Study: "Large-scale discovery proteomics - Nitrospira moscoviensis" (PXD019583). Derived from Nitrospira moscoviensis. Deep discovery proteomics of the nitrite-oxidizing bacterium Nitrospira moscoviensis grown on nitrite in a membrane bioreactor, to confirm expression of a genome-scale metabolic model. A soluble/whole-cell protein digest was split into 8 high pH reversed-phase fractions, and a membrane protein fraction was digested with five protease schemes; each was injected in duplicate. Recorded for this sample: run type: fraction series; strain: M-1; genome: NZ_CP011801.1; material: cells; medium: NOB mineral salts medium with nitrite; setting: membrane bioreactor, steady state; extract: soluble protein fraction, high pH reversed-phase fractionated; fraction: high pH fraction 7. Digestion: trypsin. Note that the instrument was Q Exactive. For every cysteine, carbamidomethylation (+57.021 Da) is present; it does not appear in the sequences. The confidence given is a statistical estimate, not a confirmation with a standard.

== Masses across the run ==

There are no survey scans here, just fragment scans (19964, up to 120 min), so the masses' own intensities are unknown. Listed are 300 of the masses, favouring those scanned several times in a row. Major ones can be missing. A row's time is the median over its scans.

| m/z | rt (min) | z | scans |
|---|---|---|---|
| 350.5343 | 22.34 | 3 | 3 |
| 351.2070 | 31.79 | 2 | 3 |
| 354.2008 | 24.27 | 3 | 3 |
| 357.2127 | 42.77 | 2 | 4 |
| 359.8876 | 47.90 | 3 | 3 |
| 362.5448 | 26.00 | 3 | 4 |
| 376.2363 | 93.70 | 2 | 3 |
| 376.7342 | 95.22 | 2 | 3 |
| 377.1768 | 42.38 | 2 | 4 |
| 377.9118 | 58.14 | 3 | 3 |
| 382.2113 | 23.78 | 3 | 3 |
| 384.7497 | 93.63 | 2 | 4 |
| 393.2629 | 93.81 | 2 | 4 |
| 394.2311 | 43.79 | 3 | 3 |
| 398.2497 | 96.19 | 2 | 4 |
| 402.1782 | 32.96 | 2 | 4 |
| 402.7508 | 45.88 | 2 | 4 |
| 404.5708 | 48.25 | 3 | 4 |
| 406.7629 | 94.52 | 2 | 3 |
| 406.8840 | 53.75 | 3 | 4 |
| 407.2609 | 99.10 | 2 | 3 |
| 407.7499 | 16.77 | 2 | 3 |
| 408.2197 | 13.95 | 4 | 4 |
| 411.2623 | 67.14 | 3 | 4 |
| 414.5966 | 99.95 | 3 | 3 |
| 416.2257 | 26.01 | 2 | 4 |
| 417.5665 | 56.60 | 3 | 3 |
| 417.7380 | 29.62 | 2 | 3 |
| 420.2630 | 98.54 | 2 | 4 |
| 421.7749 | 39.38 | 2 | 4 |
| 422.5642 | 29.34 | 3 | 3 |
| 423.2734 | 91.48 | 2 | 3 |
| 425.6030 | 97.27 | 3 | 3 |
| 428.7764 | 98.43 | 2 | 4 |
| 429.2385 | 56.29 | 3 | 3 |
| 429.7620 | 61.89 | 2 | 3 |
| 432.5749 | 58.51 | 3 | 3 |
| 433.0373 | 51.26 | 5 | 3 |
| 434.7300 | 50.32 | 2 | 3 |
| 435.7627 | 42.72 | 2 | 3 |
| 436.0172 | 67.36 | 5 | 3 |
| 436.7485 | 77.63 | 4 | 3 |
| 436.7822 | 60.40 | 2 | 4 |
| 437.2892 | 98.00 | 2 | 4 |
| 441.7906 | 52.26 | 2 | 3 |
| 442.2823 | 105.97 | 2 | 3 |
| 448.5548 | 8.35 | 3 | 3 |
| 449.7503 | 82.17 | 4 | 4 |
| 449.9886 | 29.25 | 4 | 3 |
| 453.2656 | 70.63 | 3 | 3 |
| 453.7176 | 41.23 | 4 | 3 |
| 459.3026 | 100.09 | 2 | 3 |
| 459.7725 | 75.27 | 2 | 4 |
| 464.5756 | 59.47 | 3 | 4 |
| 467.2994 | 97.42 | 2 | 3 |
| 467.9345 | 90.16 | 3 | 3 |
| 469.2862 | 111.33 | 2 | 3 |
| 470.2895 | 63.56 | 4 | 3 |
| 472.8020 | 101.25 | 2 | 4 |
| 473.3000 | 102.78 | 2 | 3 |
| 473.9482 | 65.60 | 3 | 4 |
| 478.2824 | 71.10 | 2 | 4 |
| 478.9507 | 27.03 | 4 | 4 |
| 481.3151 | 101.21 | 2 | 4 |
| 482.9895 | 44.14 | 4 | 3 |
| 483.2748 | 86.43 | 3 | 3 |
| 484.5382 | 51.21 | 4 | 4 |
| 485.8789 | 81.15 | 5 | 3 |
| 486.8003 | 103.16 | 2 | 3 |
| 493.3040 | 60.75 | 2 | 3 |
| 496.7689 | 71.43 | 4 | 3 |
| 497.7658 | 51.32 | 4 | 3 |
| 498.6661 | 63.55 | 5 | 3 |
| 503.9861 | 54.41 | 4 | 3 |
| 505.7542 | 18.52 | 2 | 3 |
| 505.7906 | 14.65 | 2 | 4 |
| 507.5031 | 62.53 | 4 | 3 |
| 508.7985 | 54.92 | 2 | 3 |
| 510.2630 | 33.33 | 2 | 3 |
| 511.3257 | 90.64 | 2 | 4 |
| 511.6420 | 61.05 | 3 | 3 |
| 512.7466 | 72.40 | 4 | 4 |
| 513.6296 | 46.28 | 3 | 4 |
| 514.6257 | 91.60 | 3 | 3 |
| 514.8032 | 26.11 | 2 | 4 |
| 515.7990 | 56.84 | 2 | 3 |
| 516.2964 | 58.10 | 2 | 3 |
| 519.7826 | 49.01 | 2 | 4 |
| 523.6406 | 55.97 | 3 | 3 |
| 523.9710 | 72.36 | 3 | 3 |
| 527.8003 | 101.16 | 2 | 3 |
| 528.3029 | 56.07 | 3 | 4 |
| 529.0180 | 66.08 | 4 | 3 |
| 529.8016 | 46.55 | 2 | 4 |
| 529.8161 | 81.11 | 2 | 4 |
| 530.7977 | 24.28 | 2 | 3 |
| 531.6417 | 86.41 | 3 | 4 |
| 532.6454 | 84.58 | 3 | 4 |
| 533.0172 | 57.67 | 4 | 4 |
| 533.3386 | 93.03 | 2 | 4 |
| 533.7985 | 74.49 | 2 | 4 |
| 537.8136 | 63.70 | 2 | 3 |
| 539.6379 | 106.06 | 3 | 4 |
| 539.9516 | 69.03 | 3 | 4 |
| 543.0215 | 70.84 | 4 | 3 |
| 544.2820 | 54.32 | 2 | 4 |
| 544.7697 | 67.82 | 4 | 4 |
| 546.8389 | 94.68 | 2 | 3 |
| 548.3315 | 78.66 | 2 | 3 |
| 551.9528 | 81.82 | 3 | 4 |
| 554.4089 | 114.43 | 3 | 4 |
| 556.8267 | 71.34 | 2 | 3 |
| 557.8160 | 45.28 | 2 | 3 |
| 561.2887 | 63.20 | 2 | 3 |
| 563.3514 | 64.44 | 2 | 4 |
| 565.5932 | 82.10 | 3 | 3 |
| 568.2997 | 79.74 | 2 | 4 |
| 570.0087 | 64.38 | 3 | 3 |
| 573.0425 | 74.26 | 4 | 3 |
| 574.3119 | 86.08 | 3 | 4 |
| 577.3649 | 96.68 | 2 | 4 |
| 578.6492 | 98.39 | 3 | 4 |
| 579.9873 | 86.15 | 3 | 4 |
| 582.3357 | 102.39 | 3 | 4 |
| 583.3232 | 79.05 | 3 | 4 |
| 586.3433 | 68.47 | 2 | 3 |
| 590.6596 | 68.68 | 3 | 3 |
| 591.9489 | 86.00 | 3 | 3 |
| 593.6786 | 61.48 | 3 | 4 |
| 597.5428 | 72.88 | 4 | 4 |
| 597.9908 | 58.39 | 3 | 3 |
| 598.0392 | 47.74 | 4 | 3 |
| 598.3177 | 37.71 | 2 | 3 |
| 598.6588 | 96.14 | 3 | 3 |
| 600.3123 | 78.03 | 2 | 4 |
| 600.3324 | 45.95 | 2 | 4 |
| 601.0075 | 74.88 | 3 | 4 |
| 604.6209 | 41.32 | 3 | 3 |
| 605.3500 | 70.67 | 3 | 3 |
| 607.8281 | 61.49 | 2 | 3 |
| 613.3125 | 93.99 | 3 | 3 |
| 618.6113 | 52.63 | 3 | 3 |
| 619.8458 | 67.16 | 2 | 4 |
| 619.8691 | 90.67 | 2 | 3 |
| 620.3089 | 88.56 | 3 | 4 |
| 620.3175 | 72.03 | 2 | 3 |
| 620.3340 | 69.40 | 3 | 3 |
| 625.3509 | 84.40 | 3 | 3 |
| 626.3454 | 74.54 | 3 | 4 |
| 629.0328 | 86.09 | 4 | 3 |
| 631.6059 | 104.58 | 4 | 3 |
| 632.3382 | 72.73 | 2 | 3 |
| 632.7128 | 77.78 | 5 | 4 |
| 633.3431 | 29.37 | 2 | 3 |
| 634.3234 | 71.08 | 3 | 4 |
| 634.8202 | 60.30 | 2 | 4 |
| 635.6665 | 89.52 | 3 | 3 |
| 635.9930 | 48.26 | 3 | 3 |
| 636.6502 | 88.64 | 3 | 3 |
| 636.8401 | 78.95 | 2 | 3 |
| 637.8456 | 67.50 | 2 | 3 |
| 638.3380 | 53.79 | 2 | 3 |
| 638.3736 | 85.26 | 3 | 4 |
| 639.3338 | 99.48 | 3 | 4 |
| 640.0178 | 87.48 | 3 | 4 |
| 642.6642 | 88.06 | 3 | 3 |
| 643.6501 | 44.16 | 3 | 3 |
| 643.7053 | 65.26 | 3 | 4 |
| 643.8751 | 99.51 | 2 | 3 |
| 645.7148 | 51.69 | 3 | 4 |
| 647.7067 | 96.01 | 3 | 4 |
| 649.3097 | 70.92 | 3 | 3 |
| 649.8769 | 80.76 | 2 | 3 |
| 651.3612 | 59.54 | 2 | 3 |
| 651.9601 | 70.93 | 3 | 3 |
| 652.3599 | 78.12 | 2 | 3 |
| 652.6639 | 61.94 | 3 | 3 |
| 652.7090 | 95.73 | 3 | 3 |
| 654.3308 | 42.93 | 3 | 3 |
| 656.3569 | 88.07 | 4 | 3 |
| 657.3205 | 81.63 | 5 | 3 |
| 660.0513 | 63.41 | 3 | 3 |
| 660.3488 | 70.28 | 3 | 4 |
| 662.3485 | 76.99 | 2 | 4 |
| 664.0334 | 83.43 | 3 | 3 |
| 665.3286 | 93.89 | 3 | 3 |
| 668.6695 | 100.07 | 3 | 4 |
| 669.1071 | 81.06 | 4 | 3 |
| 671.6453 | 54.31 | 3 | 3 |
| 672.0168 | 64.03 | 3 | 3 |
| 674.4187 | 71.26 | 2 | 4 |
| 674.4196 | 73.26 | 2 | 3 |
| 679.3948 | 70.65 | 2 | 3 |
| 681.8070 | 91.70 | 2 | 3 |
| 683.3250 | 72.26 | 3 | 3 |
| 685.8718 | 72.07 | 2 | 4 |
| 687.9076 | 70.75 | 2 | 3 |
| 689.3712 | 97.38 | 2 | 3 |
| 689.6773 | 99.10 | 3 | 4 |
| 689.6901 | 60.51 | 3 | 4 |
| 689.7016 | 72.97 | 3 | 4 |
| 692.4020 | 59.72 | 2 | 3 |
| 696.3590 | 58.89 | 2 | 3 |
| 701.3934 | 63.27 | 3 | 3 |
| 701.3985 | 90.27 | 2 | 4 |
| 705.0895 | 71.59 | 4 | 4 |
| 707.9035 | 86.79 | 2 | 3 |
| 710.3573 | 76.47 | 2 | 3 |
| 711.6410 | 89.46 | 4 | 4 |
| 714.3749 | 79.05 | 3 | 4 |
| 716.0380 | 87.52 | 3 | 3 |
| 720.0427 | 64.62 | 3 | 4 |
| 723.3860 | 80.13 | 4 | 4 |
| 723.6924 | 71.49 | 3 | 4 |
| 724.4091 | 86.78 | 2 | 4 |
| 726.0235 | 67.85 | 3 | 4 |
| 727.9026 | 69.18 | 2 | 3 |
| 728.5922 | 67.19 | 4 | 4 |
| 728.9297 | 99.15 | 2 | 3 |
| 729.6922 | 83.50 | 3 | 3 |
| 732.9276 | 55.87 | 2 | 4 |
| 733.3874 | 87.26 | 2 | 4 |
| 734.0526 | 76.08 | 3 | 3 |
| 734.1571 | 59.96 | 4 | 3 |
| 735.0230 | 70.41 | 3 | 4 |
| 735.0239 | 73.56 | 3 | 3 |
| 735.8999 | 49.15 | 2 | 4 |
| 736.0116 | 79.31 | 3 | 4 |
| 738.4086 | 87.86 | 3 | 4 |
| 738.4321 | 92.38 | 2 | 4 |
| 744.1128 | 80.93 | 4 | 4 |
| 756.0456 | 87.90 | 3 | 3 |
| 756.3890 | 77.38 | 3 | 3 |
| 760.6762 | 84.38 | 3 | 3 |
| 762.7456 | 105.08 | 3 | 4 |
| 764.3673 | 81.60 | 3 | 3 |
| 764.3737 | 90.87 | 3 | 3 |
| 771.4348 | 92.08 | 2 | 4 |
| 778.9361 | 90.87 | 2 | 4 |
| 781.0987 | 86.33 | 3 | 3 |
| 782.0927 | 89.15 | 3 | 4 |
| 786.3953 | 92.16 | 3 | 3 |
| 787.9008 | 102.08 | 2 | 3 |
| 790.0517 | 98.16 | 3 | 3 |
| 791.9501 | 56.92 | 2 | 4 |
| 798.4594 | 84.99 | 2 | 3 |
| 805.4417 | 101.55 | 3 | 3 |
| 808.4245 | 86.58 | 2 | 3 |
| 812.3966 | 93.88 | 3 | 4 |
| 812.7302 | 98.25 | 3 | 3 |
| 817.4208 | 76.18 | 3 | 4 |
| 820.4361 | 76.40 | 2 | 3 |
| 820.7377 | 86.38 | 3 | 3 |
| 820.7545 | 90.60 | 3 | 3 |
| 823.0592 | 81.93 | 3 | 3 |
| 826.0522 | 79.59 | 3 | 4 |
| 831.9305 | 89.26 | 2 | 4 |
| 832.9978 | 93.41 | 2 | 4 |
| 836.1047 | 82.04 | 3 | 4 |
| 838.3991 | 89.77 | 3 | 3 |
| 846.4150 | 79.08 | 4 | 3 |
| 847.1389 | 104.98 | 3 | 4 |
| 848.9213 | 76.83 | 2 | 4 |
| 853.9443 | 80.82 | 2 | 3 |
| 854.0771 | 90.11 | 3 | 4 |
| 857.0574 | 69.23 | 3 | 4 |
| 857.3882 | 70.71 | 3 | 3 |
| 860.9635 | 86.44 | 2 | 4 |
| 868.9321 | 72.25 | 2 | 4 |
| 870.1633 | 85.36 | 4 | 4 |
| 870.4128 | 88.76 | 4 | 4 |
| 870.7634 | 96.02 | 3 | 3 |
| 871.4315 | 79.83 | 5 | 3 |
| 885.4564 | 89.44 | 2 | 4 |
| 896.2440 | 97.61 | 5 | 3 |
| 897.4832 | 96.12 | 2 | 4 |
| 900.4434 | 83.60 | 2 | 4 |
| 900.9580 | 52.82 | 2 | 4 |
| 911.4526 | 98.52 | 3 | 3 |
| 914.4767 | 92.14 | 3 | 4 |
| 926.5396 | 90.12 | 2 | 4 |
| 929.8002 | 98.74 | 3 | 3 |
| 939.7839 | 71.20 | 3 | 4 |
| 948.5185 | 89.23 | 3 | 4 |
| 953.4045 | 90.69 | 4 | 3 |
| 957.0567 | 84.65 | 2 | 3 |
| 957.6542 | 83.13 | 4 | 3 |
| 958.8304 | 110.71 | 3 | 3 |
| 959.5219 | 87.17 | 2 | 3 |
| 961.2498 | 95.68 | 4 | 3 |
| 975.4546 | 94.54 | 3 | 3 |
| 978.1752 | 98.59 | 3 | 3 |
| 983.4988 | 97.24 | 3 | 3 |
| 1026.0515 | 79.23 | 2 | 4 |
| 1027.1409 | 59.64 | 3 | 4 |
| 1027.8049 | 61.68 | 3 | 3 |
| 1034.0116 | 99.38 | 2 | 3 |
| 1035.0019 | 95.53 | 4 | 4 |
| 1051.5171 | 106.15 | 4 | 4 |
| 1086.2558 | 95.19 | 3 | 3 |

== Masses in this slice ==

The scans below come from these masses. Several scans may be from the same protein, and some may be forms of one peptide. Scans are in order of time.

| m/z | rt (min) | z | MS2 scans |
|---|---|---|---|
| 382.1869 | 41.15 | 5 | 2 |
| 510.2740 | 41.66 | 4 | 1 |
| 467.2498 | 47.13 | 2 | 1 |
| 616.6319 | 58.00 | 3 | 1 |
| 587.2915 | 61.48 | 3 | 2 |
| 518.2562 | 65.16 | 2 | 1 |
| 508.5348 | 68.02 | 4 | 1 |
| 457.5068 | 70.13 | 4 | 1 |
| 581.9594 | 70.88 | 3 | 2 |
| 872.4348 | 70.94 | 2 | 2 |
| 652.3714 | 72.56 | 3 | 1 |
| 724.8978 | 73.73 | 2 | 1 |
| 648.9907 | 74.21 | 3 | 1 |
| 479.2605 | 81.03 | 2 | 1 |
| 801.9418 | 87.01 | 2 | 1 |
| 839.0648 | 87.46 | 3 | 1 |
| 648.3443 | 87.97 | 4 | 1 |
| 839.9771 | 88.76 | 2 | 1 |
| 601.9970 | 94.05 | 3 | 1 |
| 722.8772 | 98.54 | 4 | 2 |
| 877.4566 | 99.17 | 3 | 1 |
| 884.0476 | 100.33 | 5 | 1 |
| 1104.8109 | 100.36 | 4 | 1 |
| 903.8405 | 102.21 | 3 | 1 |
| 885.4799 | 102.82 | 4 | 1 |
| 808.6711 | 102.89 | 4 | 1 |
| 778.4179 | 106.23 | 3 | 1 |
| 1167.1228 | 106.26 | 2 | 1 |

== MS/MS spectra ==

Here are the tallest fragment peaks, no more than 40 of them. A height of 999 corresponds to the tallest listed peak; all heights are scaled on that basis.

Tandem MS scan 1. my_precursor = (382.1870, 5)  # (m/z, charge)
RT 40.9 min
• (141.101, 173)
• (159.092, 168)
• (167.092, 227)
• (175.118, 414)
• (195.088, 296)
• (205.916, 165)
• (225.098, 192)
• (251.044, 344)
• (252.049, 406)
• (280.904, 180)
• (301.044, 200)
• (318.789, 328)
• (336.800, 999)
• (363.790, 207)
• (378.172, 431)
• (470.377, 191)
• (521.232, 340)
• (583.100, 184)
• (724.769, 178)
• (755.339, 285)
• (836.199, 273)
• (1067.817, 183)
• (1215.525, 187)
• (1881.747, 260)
Peak annotations:
175.118  y1
521.232  y3
755.339  y5
378.172  y5^2
159.092  W immonium
Peptide call: LLGHGSLSHSYPHCWR, 60% / something else, 40%
Protein: Isoleucine--tRNA ligase (ileS, A0A0K2G8W7), if the peptide is right

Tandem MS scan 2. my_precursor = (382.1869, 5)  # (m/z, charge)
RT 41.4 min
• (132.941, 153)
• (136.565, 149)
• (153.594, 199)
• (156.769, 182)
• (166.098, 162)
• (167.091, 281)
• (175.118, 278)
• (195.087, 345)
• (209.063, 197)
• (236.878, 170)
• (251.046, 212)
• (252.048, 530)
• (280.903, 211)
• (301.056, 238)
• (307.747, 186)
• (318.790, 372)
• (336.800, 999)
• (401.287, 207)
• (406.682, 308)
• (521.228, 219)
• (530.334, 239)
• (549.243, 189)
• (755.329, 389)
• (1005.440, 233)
Peak annotations:
175.118  y1
521.228  y3
755.329  y5
1005.440  y7
Peptide call: LLGHGSLSHSYPHCWR, 90%
Protein: Isoleucine--tRNA ligase (ileS, A0A0K2G8W7)

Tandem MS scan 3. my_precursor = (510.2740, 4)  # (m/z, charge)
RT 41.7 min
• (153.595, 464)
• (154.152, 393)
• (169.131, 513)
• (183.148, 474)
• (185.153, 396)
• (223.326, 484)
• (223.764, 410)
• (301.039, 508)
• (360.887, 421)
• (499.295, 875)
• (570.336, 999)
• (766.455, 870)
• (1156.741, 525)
Peak annotations:
499.295  y5
570.336  y6
766.455  y8
Peptide call: NPLEVTSIHGSHPVAPAGVR, 60% / something else, 40%
Protein: Methylthioribose-1-phosphate isomerase (mtnA, A0A0K2GCA0), if the peptide is right

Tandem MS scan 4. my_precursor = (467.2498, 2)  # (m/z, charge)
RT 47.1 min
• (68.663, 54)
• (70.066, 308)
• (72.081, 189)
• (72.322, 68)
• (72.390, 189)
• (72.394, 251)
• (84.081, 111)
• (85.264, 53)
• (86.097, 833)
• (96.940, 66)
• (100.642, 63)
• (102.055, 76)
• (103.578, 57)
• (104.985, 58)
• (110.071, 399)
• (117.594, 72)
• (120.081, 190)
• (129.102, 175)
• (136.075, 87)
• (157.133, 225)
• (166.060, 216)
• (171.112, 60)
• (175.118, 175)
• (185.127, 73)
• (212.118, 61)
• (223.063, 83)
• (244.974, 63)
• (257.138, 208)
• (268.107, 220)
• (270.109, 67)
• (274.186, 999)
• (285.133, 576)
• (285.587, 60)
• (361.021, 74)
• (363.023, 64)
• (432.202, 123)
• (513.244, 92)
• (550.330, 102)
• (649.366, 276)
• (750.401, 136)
Peak annotations:
175.118  y1
274.186  y2
649.366  y5
285.133  b2
432.202  b3
257.138  a2
513.244  internal-HFLD
72.081  V immonium
86.097  L/I immonium
110.071  H immonium
120.081  F immonium
Peptide call: FHFLDVR, 95%
Protein: Rhodanese-like protein (NITMOv2_1688, A0A0K2GAY3)

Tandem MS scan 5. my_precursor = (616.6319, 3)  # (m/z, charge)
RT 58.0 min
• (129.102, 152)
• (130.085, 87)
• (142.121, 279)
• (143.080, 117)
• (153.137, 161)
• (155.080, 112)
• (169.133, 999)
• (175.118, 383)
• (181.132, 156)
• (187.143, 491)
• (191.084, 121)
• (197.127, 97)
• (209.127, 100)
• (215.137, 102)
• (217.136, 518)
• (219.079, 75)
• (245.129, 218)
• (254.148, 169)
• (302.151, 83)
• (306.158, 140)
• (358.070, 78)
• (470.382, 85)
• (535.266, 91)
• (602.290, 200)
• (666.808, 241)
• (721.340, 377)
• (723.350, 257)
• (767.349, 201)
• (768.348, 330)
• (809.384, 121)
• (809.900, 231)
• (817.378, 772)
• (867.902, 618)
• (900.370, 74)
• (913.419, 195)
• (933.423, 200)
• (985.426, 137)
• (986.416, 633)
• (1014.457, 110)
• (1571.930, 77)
Peak annotations:
175.118  y1
535.266  y4
721.340  y5
933.423  y7
602.290  y9^2
666.808  y10^2
723.350  y11^2
817.378  y13^2
867.902  y14^2
215.137  b2
197.127  b2-H2O
254.148  b3-H2O
187.143  a2
302.151  internal-GMI
Peptide call: ITGMIENRPDWCLSR, 99%
Protein: Isoleucine--tRNA ligase (ileS, A0A0K2G8W7)

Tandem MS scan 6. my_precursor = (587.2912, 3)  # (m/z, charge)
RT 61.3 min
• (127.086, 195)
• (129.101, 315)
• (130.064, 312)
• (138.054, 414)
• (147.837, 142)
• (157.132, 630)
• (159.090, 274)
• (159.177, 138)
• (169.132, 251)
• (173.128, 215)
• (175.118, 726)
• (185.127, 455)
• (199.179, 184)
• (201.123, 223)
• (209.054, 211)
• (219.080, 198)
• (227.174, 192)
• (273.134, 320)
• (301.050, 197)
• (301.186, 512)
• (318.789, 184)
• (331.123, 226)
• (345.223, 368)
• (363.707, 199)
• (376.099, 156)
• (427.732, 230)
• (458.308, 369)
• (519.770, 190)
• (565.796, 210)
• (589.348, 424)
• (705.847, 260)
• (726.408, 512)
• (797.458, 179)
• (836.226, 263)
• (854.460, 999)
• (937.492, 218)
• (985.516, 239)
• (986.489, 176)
Peak annotations:
175.118  y1
345.223  y3
458.308  y4
589.348  y5
726.408  y6
363.707  y6^2
797.458  y7
854.460  y8
427.732  y8^2
985.516  y9
185.127  b2
705.847  y13-H2O^2
157.132  a2
219.080  internal-AM(ox)
331.123  internal-QSD
Peptide call: IAM(ox)QSDLMGAHMLGIR, 85% / IAMQSDLM(ox)GAHMLGIR, 10%
The peaks do not settle the modification site.
Protein: Methylenetetrahydrofolate reductase (metF, A0A0K2G846)

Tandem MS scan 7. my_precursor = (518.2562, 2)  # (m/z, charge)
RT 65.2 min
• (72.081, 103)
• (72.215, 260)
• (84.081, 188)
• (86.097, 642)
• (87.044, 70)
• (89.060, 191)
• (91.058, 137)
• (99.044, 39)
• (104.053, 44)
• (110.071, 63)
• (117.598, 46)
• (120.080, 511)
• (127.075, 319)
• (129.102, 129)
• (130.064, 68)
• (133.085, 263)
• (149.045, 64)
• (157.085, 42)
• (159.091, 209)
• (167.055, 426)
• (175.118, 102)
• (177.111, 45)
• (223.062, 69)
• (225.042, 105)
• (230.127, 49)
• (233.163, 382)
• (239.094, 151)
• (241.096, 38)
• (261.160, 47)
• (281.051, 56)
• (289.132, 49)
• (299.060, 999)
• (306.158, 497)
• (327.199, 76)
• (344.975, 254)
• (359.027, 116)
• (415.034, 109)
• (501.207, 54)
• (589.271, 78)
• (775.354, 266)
Peak annotations:
175.118  y1
306.158  y2
589.271  y5
775.354  y6
261.160  b2
289.132  y2-NH3
501.207  y4-NH3
233.163  a2
86.097  L/I immonium
104.053  M immonium
120.080  F immonium
159.091  W immonium
Peptide call: FIWAPDMR, 95%
Protein: 7-carboxy-7-deazaguanine synthase (queE, A0A0K2G6P4)

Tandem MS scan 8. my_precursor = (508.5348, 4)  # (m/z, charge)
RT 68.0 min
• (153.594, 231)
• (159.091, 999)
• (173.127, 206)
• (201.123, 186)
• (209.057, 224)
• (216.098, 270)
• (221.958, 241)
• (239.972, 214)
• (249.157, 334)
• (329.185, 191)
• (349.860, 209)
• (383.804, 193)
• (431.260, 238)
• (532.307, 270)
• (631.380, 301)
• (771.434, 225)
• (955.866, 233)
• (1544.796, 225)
Peak annotations:
431.260  y4
532.307  y5
631.380  y6
771.434  y8-H2O
173.127  internal-VT-CO
201.123  internal-VT
216.098  internal-TN
159.091  W immonium
Peptide call: KGDKVVTASGIWGTVTNLGK, 60% / something else, 40%
Protein: Sec translocon accessory complex subunit YajC (yajC, A0A0K2GGF7), if the peptide is right

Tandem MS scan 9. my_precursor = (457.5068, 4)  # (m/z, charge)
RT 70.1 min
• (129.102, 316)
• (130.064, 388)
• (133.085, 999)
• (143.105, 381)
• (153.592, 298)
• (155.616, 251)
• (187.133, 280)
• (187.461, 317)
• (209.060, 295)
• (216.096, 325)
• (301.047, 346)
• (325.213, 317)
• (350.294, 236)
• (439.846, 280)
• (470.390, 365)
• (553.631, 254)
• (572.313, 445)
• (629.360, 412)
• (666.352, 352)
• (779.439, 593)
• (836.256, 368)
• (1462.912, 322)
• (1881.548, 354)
Peak annotations:
666.352  y5
779.439  y6
572.313  y9^2
129.102  y1-H2O
Peptide call: ISQEILNHLIEAYRK, 60% / something else, 40%
Protein: Isoleucine--tRNA ligase (ileS, A0A0K2G8W7), if the peptide is right

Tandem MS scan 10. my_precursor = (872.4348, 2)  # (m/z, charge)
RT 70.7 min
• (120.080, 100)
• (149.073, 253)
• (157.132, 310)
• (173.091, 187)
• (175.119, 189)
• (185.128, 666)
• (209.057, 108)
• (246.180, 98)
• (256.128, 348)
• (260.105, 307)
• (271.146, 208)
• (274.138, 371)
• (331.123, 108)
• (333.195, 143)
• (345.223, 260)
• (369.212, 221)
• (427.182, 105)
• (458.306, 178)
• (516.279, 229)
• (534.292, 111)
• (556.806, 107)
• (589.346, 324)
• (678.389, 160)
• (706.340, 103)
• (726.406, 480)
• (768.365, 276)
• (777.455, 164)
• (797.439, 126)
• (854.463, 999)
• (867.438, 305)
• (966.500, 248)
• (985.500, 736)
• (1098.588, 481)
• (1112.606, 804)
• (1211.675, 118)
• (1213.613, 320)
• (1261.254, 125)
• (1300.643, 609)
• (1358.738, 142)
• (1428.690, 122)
Relative to scan 6, the neutral mass is about 16.00 Da lighter. The peaks in common include scan 6's y1, y3, y4, y5, y6, y7, y8 and y9.
Peak annotations:
175.119  y1
345.223  y3
458.306  y4
589.346  y5
726.406  y6
797.439  y7
854.463  y8
985.500  y9
1098.588  y10
1213.613  y11
1300.643  y12
185.128  b2
706.340  y13-NH3^2
157.132  a2
260.105  internal-MQ
331.123  internal-QSD
Peptide call: IAMQSDLMGAHMLGIR, 99%
Protein: Methylenetetrahydrofolate reductase (metF, A0A0K2G846)
Apparently also in the isolation window: TATLFVPTHVEGFVVK (2+, m/z 872.98): b2 173.091, y2 246.180, b3 274.138, b5 534.292, y10 1112.606, y11 1211.675, y12 1358.738

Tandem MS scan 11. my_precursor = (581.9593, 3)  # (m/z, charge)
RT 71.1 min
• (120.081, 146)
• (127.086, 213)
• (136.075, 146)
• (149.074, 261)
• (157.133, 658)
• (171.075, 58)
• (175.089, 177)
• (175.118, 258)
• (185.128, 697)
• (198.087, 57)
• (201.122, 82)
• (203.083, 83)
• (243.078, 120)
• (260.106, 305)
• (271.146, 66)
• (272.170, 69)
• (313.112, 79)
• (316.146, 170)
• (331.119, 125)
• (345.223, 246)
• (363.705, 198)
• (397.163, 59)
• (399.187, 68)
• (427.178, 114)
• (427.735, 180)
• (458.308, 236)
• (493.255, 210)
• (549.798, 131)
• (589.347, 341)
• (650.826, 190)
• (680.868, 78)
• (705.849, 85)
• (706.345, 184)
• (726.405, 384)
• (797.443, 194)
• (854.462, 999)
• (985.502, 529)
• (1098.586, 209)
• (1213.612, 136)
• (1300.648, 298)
The same neutral mass as scan 10, in a different charge state and at about the same time. The peaks in common include that scan's y5, y6, y7, y8, y9, y10, y11 and y12.
Peak annotations:
175.118  y1
345.223  y3
458.308  y4
589.347  y5
726.405  y6
363.705  y6^2
797.443  y7
854.462  y8
427.735  y8^2
985.502  y9
493.255  y9^2
1098.586  y10
549.798  y10^2
1213.612  y11
1300.648  y12
650.826  y12^2
185.128  b2
705.849  y13-H2O^2
706.345  y13-NH3^2
157.133  a2
175.089  internal-AM-CO
203.083  internal-AM
260.106  internal-MQ
316.146  internal-SDL
397.163  internal-MGAH
Peptide call: IAMQSDLMGAHMLGIR, 99%
Protein: Methylenetetrahydrofolate reductase (metF, A0A0K2G846)

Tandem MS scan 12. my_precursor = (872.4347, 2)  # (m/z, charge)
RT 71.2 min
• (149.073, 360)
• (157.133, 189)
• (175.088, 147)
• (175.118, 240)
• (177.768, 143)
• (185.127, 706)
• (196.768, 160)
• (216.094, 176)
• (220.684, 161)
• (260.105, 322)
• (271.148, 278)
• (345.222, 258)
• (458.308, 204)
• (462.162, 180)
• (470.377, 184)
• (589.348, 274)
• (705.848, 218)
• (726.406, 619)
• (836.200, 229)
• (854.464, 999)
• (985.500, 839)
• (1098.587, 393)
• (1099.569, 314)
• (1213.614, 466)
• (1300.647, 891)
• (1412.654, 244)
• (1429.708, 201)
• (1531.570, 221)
Same precursor as scan 10 and at about the same time. Shared peaks include scan 10's y4, y5, y6, y8, y9, y10, y11 and y12.
Peak annotations:
175.118  y1
345.222  y3
458.308  y4
589.348  y5
726.406  y6
854.464  y8
985.500  y9
1098.587  y10
1213.614  y11
1300.647  y12
185.127  b2
705.848  y13-H2O^2
157.133  a2
260.105  internal-MQ
462.162  internal-MQSD
Peptide call: IAMQSDLMGAHMLGIR, 99%
Protein: Methylenetetrahydrofolate reductase (metF, A0A0K2G846)

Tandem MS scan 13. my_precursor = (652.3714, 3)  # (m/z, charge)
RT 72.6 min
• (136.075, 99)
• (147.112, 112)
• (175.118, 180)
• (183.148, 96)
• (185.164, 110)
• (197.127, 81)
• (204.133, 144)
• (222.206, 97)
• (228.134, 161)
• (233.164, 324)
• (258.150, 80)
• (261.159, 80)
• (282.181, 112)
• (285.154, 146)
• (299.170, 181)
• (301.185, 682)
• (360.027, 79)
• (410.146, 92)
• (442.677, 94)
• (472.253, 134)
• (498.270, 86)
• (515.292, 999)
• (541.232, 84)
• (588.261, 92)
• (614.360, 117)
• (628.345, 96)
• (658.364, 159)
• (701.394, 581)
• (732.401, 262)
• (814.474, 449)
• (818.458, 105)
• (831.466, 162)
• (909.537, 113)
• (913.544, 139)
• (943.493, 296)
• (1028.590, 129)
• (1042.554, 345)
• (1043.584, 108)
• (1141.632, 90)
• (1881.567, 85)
Peak annotations:
175.118  y1
515.292  y5
258.150  y5^2
614.360  y6
701.394  y7
814.474  y8
913.544  y9
658.364  b6
943.493  b9
472.253  b9^2
1141.632  b11
498.270  y5-NH3
299.170  y6-NH3^2
197.127  internal-PV
Peptide call: NPHPVLLGDVVISVPTAAR, 90%
Protein: Endoribonuclease YbeY (ybeY, A0A0K2GIQ0)

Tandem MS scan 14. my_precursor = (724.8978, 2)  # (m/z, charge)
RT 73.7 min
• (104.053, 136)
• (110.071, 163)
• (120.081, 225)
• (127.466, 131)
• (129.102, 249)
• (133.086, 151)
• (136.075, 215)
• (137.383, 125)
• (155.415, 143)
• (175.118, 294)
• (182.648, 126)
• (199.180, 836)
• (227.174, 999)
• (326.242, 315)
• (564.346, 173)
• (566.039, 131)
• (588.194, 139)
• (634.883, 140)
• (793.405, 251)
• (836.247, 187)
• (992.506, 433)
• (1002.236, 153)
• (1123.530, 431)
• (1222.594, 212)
Peak annotations:
175.118  y1
564.346  y4
793.405  y6
992.506  y8
1123.530  y9
227.174  b2
326.242  b3
199.180  a2
104.053  M immonium
136.075  Y immonium
Peptide call: LLVMQANDILYR, 99%
Protein: Nitrogen regulation protein B (NITMOv2_3971, A0A0K2GHC1)

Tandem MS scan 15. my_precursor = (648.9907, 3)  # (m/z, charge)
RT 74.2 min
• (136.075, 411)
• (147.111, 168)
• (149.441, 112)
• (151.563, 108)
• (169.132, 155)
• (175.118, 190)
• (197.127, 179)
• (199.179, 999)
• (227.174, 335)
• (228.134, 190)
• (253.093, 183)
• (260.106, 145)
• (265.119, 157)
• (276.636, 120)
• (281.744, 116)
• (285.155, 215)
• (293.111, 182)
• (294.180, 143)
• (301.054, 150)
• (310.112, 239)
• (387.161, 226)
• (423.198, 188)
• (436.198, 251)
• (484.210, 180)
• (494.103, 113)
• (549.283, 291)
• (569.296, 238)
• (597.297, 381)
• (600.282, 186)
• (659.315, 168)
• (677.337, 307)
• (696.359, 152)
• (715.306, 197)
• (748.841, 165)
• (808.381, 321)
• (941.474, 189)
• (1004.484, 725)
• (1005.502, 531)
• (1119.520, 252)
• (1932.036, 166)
Peak annotations:
175.118  y1
436.198  y3
549.283  y4
677.337  y5
808.381  y6
1004.484  y8
1119.520  y9
227.174  b2
941.474  b8
569.296  b10^2
659.315  y5-H2O
199.179  a2
169.132  internal-PV-CO
197.127  internal-PV
253.093  internal-HD
260.106  internal-MQ
265.119  internal-YE-CO
293.111  internal-YE
310.112  internal-GHD
423.198  internal-LGHD
136.075  Y immonium
Peptide call: LLYELGHDPVMQLTCR, 99%
Protein: Methylenetetrahydrofolate reductase (metF, A0A0K2G846)
Apparently also in the isolation window: DRDPIVSTDVGQHQMWAAQYFK (4+, m/z 648.81): y1 147.111, y2 294.180, b3 387.161, b4 484.210, b5 597.297, b6 696.359

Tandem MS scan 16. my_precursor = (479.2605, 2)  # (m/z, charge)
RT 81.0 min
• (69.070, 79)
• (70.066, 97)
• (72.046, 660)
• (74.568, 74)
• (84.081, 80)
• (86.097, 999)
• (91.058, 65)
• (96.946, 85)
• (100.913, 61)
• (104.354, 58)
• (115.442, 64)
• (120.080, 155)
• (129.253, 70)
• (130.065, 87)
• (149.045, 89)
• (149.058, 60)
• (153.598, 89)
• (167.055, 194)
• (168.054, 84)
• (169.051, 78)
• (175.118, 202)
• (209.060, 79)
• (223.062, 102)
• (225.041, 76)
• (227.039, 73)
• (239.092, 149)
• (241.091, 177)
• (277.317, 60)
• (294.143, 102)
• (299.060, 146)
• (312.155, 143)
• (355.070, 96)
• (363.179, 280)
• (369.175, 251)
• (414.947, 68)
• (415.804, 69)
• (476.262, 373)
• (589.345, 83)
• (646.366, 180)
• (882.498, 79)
Peak annotations:
175.118  y1
363.179  y3
476.262  y4
589.345  y5
646.366  y6
312.155  b3
369.175  b4
294.143  b3-H2O
86.097  L/I immonium
Peptide call: (pyro)-QSLGLLGMR, 99%
Protein: Nitrogen regulation protein B (NITMOv2_3971, A0A0K2GHC1)

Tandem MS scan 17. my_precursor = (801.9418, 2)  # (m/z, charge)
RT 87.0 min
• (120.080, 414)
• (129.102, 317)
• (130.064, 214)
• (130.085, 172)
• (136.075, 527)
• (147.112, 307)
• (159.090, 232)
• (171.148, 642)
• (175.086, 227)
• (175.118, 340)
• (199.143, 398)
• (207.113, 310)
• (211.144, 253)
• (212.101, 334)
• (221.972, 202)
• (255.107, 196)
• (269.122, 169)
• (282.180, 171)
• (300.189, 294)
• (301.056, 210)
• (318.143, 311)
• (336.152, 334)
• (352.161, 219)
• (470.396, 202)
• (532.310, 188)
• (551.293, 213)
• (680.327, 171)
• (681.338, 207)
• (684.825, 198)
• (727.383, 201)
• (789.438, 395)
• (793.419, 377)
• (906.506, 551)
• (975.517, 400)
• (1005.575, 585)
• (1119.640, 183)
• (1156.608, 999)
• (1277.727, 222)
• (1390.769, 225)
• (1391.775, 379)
Peak annotations:
147.112  y1
532.310  y5
789.438  y8
975.517  y9
199.143  b2
300.189  b3
129.102  y1-H2O
130.085  y1-NH3
282.180  b3-H2O
171.148  a2
793.419  prec-NH3^2
159.090  W immonium
Peptide call: VVTASGIWGTVTNLGK, 90%
Protein: Sec translocon accessory complex subunit YajC (yajC, A0A0K2GGF7)

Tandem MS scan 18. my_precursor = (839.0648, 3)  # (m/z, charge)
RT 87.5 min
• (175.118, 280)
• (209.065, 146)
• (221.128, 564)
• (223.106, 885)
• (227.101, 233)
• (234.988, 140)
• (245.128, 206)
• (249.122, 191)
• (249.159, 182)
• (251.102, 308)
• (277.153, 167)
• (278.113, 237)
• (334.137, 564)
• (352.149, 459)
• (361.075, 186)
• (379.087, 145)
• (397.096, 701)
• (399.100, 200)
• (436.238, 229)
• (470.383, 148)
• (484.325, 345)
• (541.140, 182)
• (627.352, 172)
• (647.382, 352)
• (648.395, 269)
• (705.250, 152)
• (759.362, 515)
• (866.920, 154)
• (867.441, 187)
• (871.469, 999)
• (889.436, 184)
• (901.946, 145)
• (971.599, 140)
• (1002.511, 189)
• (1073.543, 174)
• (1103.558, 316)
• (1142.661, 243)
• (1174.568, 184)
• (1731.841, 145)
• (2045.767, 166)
Peak annotations:
175.118  y1
759.362  y6
1073.543  y8
1174.568  y9
1731.841  y14
901.946  y15^2
249.122  b2
221.128  a2
Peptide call: TFYNWAPEMSLTWKPTEEQR at M+1, 90%
Protein: Putative TonB-dependent receptor (NITMOv2_0554, A0A0K2G7T3)

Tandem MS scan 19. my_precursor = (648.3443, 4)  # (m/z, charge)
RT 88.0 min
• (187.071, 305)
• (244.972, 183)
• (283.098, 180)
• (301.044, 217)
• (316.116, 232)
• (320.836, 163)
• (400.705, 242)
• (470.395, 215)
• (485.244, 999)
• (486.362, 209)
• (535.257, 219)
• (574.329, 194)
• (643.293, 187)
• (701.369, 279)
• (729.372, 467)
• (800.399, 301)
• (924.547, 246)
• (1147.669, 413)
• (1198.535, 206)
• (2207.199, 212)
Peak annotations:
486.362  y4
1147.669  y10
485.244  b5
729.372  b7
800.399  b8
400.705  b8^2
535.257  b11-H2O^2
1198.535  b12-H2O
701.369  a7
187.071  internal-GE
Peptide call: RSPSGPFATGEELNPDQIAHLILK, 60% / something else, 40%
Protein: HD/PDEase domain-containing protein (NITMOv2_3545, A0A0K2GH56), if the peptide is right

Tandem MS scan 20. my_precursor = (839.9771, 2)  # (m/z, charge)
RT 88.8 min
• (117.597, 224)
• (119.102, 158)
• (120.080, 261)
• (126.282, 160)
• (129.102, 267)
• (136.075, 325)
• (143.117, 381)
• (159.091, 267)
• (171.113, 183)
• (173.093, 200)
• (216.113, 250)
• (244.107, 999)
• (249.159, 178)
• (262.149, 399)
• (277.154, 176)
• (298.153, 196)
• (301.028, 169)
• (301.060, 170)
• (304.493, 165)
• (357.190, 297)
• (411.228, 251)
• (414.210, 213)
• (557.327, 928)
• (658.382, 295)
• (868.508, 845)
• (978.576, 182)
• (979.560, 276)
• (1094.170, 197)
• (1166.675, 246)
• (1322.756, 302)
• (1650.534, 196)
Peak annotations:
557.327  y5
658.382  y6
868.508  y8
1166.675  y11
1322.756  y13
244.107  b2
357.190  b3
414.210  b4
129.102  y1-H2O
216.113  a2
143.117  internal-LG-CO
171.113  internal-LG
159.091  W immonium
Peptide call: GWLGVGIQPLTPELAK, 90%
Protein: Putative periplasmic serine endoprotease DegP-like (NITMOv2_2058, A0A0K2GC01)

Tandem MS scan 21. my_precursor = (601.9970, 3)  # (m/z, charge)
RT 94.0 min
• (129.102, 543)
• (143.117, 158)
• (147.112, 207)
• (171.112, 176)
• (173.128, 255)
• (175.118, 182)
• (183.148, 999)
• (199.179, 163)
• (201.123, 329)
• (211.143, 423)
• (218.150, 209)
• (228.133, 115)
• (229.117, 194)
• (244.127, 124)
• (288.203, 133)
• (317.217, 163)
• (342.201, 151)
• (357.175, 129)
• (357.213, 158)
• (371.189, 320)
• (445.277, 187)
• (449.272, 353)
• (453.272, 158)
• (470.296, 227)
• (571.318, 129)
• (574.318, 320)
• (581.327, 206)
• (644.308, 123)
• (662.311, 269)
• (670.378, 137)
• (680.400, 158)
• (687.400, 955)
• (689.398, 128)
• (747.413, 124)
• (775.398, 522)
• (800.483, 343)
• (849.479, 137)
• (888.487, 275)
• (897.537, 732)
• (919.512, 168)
Peak annotations:
147.112  y1
849.479  y8
171.112  b2
129.102  y1-H2O
143.117  a2
Peptide call: LGLDVQDLTAGLADKFK, 60% / something else, 40%
Protein: Putative periplasmic serine endoprotease DegP-like (NITMOv2_2058, A0A0K2GC01), if the peptide is right

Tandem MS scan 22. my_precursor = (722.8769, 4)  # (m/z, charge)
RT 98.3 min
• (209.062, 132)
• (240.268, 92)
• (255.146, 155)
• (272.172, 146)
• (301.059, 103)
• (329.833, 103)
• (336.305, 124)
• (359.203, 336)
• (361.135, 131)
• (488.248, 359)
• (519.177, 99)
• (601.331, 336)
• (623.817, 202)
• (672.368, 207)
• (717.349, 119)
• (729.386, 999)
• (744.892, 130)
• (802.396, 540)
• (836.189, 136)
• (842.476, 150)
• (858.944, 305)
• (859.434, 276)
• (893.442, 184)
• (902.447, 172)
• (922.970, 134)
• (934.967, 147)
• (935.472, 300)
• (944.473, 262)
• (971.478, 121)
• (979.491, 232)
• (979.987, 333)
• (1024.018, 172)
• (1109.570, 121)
Peak annotations:
272.172  y2
359.203  y3
488.248  y4
601.331  y5
672.368  y6
729.386  y7
842.476  y8
361.135  b4
1109.570  b10
623.817  b11^2
744.892  b13^2
802.396  b14^2
858.944  b15^2
902.447  b16^2
1024.018  b19^2
255.146  y2-NH3
893.442  b16-H2O^2
944.473  b17-NH3^2
979.491  b18-H2O^2
979.987  b18-NH3^2
Peptide call: SDGTPWRPIVHIEDISTAAIGALESPR, 99%
Protein: NAD-dependent epimerase/dehydratase (NITMOv2_3409, A0A0K2GFS2)

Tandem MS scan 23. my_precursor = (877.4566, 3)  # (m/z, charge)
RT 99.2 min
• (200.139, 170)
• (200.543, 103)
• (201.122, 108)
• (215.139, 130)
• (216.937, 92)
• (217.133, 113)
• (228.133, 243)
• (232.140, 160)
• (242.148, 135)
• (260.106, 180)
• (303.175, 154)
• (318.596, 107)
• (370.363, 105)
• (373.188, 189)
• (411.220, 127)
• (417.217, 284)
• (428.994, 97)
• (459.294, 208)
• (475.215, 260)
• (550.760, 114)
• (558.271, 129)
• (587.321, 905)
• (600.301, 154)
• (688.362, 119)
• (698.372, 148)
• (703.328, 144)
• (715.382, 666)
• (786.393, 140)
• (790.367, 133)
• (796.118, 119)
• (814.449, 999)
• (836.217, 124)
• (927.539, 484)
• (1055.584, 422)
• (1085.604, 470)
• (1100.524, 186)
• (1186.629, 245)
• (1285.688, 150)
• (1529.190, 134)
Peak annotations:
232.140  y2
303.175  y3
417.217  y4
587.321  y6
715.382  y7
814.449  y8
927.539  y9
1055.584  y10
1186.629  y11
1285.688  y12
688.362  b6
1100.524  b10-H2O
550.760  b10-H2O^2
600.301  b11-H2O^2
200.139  internal-AK
228.133  internal-VQ
242.148  internal-QL
260.106  internal-MQ
373.188  internal-MQL
475.215  internal-PVYD
703.328  internal-PVYDLD
Peptide call: EAKPVYDLDSVQVMQLVQGLNAGR, 90%
Protein: Methylenetetrahydrofolate reductase (metF, A0A0K2G846)

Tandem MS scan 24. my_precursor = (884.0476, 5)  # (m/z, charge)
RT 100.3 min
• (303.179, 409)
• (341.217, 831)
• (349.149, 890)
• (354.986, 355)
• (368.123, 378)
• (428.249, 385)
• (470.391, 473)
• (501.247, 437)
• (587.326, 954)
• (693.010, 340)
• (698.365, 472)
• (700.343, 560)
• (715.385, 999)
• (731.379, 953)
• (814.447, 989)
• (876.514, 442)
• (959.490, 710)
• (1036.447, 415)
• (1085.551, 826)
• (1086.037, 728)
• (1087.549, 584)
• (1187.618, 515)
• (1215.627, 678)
Peak annotations:
303.179  y3
587.326  y6
814.447  y8
1187.618  y11
341.217  b3
501.247  b4
715.385  b6
Peptide call: NILCLTGDYPTVGDHKEAKPVYDLDSVQVMQ(deam)LVQGLNAGR at M+1, 30% / NILCLTGDYPTVGDHKEAKPVYDLDSVQVMQLVQGLNAGR at M+2, 25% / something else, 45%
The extra dalton could be deamidation or an isotope peak.
Protein: Methylenetetrahydrofolate reductase (metF, A0A0K2G846), if the peptide is right

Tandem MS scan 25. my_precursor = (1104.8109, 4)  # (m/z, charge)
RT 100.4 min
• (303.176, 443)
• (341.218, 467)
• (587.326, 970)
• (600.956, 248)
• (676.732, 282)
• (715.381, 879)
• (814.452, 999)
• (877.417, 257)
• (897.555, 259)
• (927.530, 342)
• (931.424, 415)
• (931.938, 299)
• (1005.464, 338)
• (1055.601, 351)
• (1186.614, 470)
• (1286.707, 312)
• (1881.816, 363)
Peak annotations:
303.176  y3
587.326  y6
814.452  y8
927.530  y9
1055.601  y10
1186.614  y11
341.218  b3
715.381  b6
Peptide call: NILCLTGDYPTVGDHKEAKPVYDLDSVQVMQLVQGLNAGR at M+2, 60% / something else, 40%
Protein: Methylenetetrahydrofolate reductase (metF, A0A0K2G846), if the peptide is right

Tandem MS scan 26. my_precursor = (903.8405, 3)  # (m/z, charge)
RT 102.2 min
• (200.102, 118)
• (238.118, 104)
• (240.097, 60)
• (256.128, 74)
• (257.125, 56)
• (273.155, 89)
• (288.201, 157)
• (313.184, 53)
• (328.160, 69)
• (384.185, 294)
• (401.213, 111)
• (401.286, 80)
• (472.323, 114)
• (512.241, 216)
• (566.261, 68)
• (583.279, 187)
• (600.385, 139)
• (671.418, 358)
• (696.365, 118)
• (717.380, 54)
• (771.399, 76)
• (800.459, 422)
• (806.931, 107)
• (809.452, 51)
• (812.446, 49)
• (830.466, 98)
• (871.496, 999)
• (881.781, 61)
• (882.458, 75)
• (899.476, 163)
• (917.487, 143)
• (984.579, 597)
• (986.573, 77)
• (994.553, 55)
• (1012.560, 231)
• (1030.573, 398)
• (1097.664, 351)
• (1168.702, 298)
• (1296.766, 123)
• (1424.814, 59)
Peak annotations:
288.201  y2
401.286  y3
472.323  y4
600.385  y5
671.418  y6
800.459  y7
871.496  y8
984.579  y9
1097.664  y10
1168.702  y11
1296.766  y12
1424.814  y13
717.380  b7
830.466  b8
917.487  b9
1030.573  b10
771.399  b15^2
806.931  b16^2
812.446  b8-H2O
899.476  b9-H2O
1012.560  b10-H2O
200.102  internal-AQ
238.118  internal-PSA-H2O
256.128  internal-PSA
257.125  internal-QQ
313.184  internal-QAL
328.160  internal-AQQ
384.185  internal-PSAQ
512.241  internal-PSAQQ
583.279  internal-PSAQQA
Peptide call: KLEASTSLSIPSAQQALLAEAQAILR, 99%
Protein: Methylthioribose-1-phosphate isomerase (mtnA, A0A0K2GCA0)

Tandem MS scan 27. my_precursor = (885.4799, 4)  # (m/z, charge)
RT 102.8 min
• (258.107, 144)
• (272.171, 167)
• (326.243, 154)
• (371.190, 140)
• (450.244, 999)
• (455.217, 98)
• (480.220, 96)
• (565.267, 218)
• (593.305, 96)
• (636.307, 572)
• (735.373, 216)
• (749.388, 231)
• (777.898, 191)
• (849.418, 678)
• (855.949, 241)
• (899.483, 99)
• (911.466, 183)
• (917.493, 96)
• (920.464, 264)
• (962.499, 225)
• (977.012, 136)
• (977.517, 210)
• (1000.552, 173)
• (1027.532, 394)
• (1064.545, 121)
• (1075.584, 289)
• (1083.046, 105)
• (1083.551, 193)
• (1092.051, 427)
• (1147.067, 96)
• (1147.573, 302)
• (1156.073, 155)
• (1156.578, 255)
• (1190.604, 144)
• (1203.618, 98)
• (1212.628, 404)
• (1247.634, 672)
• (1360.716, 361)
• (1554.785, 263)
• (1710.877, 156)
Peak annotations: nothing assigned
Peptide call: not identified

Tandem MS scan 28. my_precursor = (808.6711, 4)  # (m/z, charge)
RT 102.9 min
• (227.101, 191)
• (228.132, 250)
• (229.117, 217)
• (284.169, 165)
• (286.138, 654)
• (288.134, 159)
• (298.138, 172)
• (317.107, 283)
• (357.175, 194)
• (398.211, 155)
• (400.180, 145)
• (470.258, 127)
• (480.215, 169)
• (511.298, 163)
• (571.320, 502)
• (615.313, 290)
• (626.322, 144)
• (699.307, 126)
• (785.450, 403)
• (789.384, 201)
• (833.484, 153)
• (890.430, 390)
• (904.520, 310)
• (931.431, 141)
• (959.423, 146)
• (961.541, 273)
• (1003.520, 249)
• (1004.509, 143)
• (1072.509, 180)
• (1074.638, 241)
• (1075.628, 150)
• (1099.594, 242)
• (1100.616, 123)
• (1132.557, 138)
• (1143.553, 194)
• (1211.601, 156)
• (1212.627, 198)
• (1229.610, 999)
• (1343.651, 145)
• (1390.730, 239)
Peak annotations:
284.169  y2
398.211  y3
511.298  y4
626.322  y5
789.384  y6
890.430  y7
1003.520  y8
1132.557  y9
1229.610  y10
615.313  y10^2
1343.651  y11
286.138  b3
357.175  b4
470.258  b5
833.484  b8
904.520  b9
961.541  b10
1390.730  b14
1211.601  y10-H2O
1212.627  b24-H2O^2
227.101  internal-PE
228.132  internal-LN
229.117  internal-ID
317.107  internal-SND
400.180  internal-GDLN
480.215  internal-DINH
Peptide call: GIDAIIHLAGLSNDVLGDLNPELTYDINHK at M+1, 98%
Protein: NAD-dependent epimerase/dehydratase (NITMOv2_3409, A0A0K2GFS2)

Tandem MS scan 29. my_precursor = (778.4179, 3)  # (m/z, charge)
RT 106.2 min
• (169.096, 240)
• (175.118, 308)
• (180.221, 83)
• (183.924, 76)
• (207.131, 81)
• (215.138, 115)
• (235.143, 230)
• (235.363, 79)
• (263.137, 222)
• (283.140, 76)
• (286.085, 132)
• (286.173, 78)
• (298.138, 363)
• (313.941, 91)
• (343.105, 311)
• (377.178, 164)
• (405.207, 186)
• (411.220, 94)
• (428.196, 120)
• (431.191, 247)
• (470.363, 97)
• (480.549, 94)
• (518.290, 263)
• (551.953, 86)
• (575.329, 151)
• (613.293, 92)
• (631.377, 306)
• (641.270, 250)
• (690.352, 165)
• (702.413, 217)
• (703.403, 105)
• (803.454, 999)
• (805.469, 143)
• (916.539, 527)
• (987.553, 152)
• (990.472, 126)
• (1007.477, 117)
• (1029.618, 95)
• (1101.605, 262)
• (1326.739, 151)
Peak annotations:
175.118  y1
405.207  y3
518.290  y4
631.377  y5
702.413  y6
803.454  y7
916.539  y8
1029.618  y9
1326.739  y12
263.137  b2
377.178  b3
1007.477  b9
235.143  a2
169.096  internal-PA
215.138  internal-IT
283.140  internal-NPA
286.173  internal-ITA
298.138  internal-PAE
411.220  internal-PAEL
431.191  internal-PAFD
Peptide call: VYNPAFDVTPAELITAIITER, 99%
Protein: Methylthioribose-1-phosphate isomerase (mtnA, A0A0K2GCA0)

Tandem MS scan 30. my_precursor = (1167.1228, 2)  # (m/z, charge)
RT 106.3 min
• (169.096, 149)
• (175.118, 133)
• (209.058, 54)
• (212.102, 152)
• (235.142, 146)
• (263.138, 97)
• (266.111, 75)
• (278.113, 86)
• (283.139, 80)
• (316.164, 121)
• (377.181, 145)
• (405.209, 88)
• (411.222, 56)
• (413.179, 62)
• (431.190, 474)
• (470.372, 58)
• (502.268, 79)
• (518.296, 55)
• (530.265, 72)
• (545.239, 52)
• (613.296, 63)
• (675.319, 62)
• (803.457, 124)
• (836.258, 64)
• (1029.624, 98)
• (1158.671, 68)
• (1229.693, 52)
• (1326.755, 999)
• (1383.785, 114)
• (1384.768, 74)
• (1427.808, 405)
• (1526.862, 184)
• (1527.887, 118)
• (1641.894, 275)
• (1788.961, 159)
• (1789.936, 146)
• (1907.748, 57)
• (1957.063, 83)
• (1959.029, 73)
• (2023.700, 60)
Same neutral mass as scan 29, at another charge and at about the same time. The peaks in common include scan 29's b2, b3, y1, y3, y4, y7, y9 and y12.
Peak annotations:
175.118  y1
405.209  y3
518.296  y4
803.457  y7
1029.624  y9
1158.671  y10
1229.693  y11
1326.755  y12
1427.808  y13
1526.862  y14
1641.894  y15
1788.961  y16
1957.063  y18
263.138  b2
377.181  b3
675.319  b6-NH3
235.142  a2
169.096  internal-PA
212.102  internal-NP
278.113  internal-YN
283.139  internal-NPA
316.164  internal-PAF
411.222  internal-PAEL
431.190  internal-PAFD
Peptide call: VYNPAFDVTPAELITAIITER, 99%
Protein: Methylthioribose-1-phosphate isomerase (mtnA, A0A0K2GCA0)

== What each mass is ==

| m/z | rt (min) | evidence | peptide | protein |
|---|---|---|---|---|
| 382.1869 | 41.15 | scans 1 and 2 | LLGHGSLSHSYPHCWR | ileS |
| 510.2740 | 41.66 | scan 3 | NPLEVTSIHGSHPVAPAGVR (uncertain) | mtnA, if the peptide is right |
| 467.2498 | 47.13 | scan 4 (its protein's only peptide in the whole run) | FHFLDVR | Rhodanese-like protein (A0A0K2GAY3) (rests on one peptide) |
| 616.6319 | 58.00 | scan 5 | ITGMIENRPDWCLSR | ileS |
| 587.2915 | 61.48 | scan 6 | IAM(ox)QSDLMGAHMLGIR (site uncertain) | metF |
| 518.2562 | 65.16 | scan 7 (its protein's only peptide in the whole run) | FIWAPDMR | queE (rests on one peptide) |
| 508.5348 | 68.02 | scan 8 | KGDKVVTASGIWGTVTNLGK (uncertain) | yajC, if the peptide is right |
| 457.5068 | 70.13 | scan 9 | ISQEILNHLIEAYRK (uncertain) | ileS, if the peptide is right |
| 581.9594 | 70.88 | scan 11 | IAMQSDLMGAHMLGIR | metF |
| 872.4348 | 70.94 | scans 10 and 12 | IAMQSDLMGAHMLGIR | metF |
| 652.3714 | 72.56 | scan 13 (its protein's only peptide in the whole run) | NPHPVLLGDVVISVPTAAR | ybeY (rests on one peptide) |
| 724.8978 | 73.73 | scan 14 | LLVMQANDILYR | Nitrogen regulation protein B (A0A0K2GHC1) |
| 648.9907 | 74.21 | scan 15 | LLYELGHDPVMQLTCR | metF |
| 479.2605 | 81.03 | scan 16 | (pyro)-QSLGLLGMR | Nitrogen regulation protein B (A0A0K2GHC1) |
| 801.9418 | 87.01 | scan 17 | VVTASGIWGTVTNLGK | yajC |
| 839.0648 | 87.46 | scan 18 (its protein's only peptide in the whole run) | TFYNWAPEMSLTWKPTEEQR at M+1 | Putative TonB-dependent receptor (A0A0K2G7T3) (rests on one peptide) |
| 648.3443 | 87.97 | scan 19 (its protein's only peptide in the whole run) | RSPSGPFATGEELNPDQIAHLILK (uncertain) | HD/PDEase domain-containing protein (A0A0K2GH56), if the peptide is right (rests on one peptide) |
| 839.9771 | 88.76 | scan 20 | GWLGVGIQPLTPELAK | Putative periplasmic serine endoprotease DegP-like (A0A0K2GC01) |
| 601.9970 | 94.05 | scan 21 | LGLDVQDLTAGLADKFK (uncertain) | Putative periplasmic serine endoprotease DegP-like (A0A0K2GC01), if the peptide is right |
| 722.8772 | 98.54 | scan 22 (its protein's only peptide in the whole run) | SDGTPWRPIVHIEDISTAAIGALESPR | NAD-dependent epimerase/dehydratase (A0A0K2GFS2) (rests on one peptide) |
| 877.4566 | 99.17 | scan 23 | EAKPVYDLDSVQVMQLVQGLNAGR | metF |
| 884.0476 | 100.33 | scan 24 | NILCLTGDYPTVGDHKEAKPVYDLDSVQVMQ(deam)LVQGLNAGR at M+1 (only a guess) | metF, if the peptide is right |
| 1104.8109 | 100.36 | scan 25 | NILCLTGDYPTVGDHKEAKPVYDLDSVQVMQLVQGLNAGR at M+2 (uncertain) | metF, if the peptide is right |
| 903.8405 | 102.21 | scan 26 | KLEASTSLSIPSAQQALLAEAQAILR | mtnA |
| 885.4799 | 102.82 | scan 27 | unknown | - |
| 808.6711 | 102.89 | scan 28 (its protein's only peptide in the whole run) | GIDAIIHLAGLSNDVLGDLNPELTYDINHK at M+1 | NAD-dependent epimerase/dehydratase (A0A0K2GFS2) (rests on one peptide) |
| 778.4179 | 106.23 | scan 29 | VYNPAFDVTPAELITAIITER | mtnA |
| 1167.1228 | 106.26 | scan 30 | VYNPAFDVTPAELITAIITER | mtnA |

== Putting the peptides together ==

- Scans 2 and 5: 2 peptides of Isoleucine--tRNA ligase (ileS, A0A0K2G8W7). These scans cover residues 404-419 and 463-477 of its 937 residues. Scans 1 and 9 may belong here too.
- Scans 6, 10, 11, 12, 15 and 23: 3 peptides of Methylenetetrahydrofolate reductase (metF, A0A0K2G846). These scans cover residues 69-84, 89-104 and 121-144 of its 296 residues. Scans 24 and 25 may belong here too.
- Scans 14 and 16: 2 peptides of Nitrogen regulation protein B (NITMOv2_3971, A0A0K2GHC1). These scans cover residues 295-306 and 606-614 of its 652 residues.
- Scans 22 and 28: 2 peptides of NAD-dependent epimerase/dehydratase (NITMOv2_3409, A0A0K2GFS2). These scans cover residues 64-93 and 198-224 of its 342 residues.
- Scans 26, 29 and 30: 2 peptides of Methylthioribose-1-phosphate isomerase (mtnA, A0A0K2GCA0). These scans cover residues 104-129 and 309-329 of its 342 residues. Scan 3 may belong here too.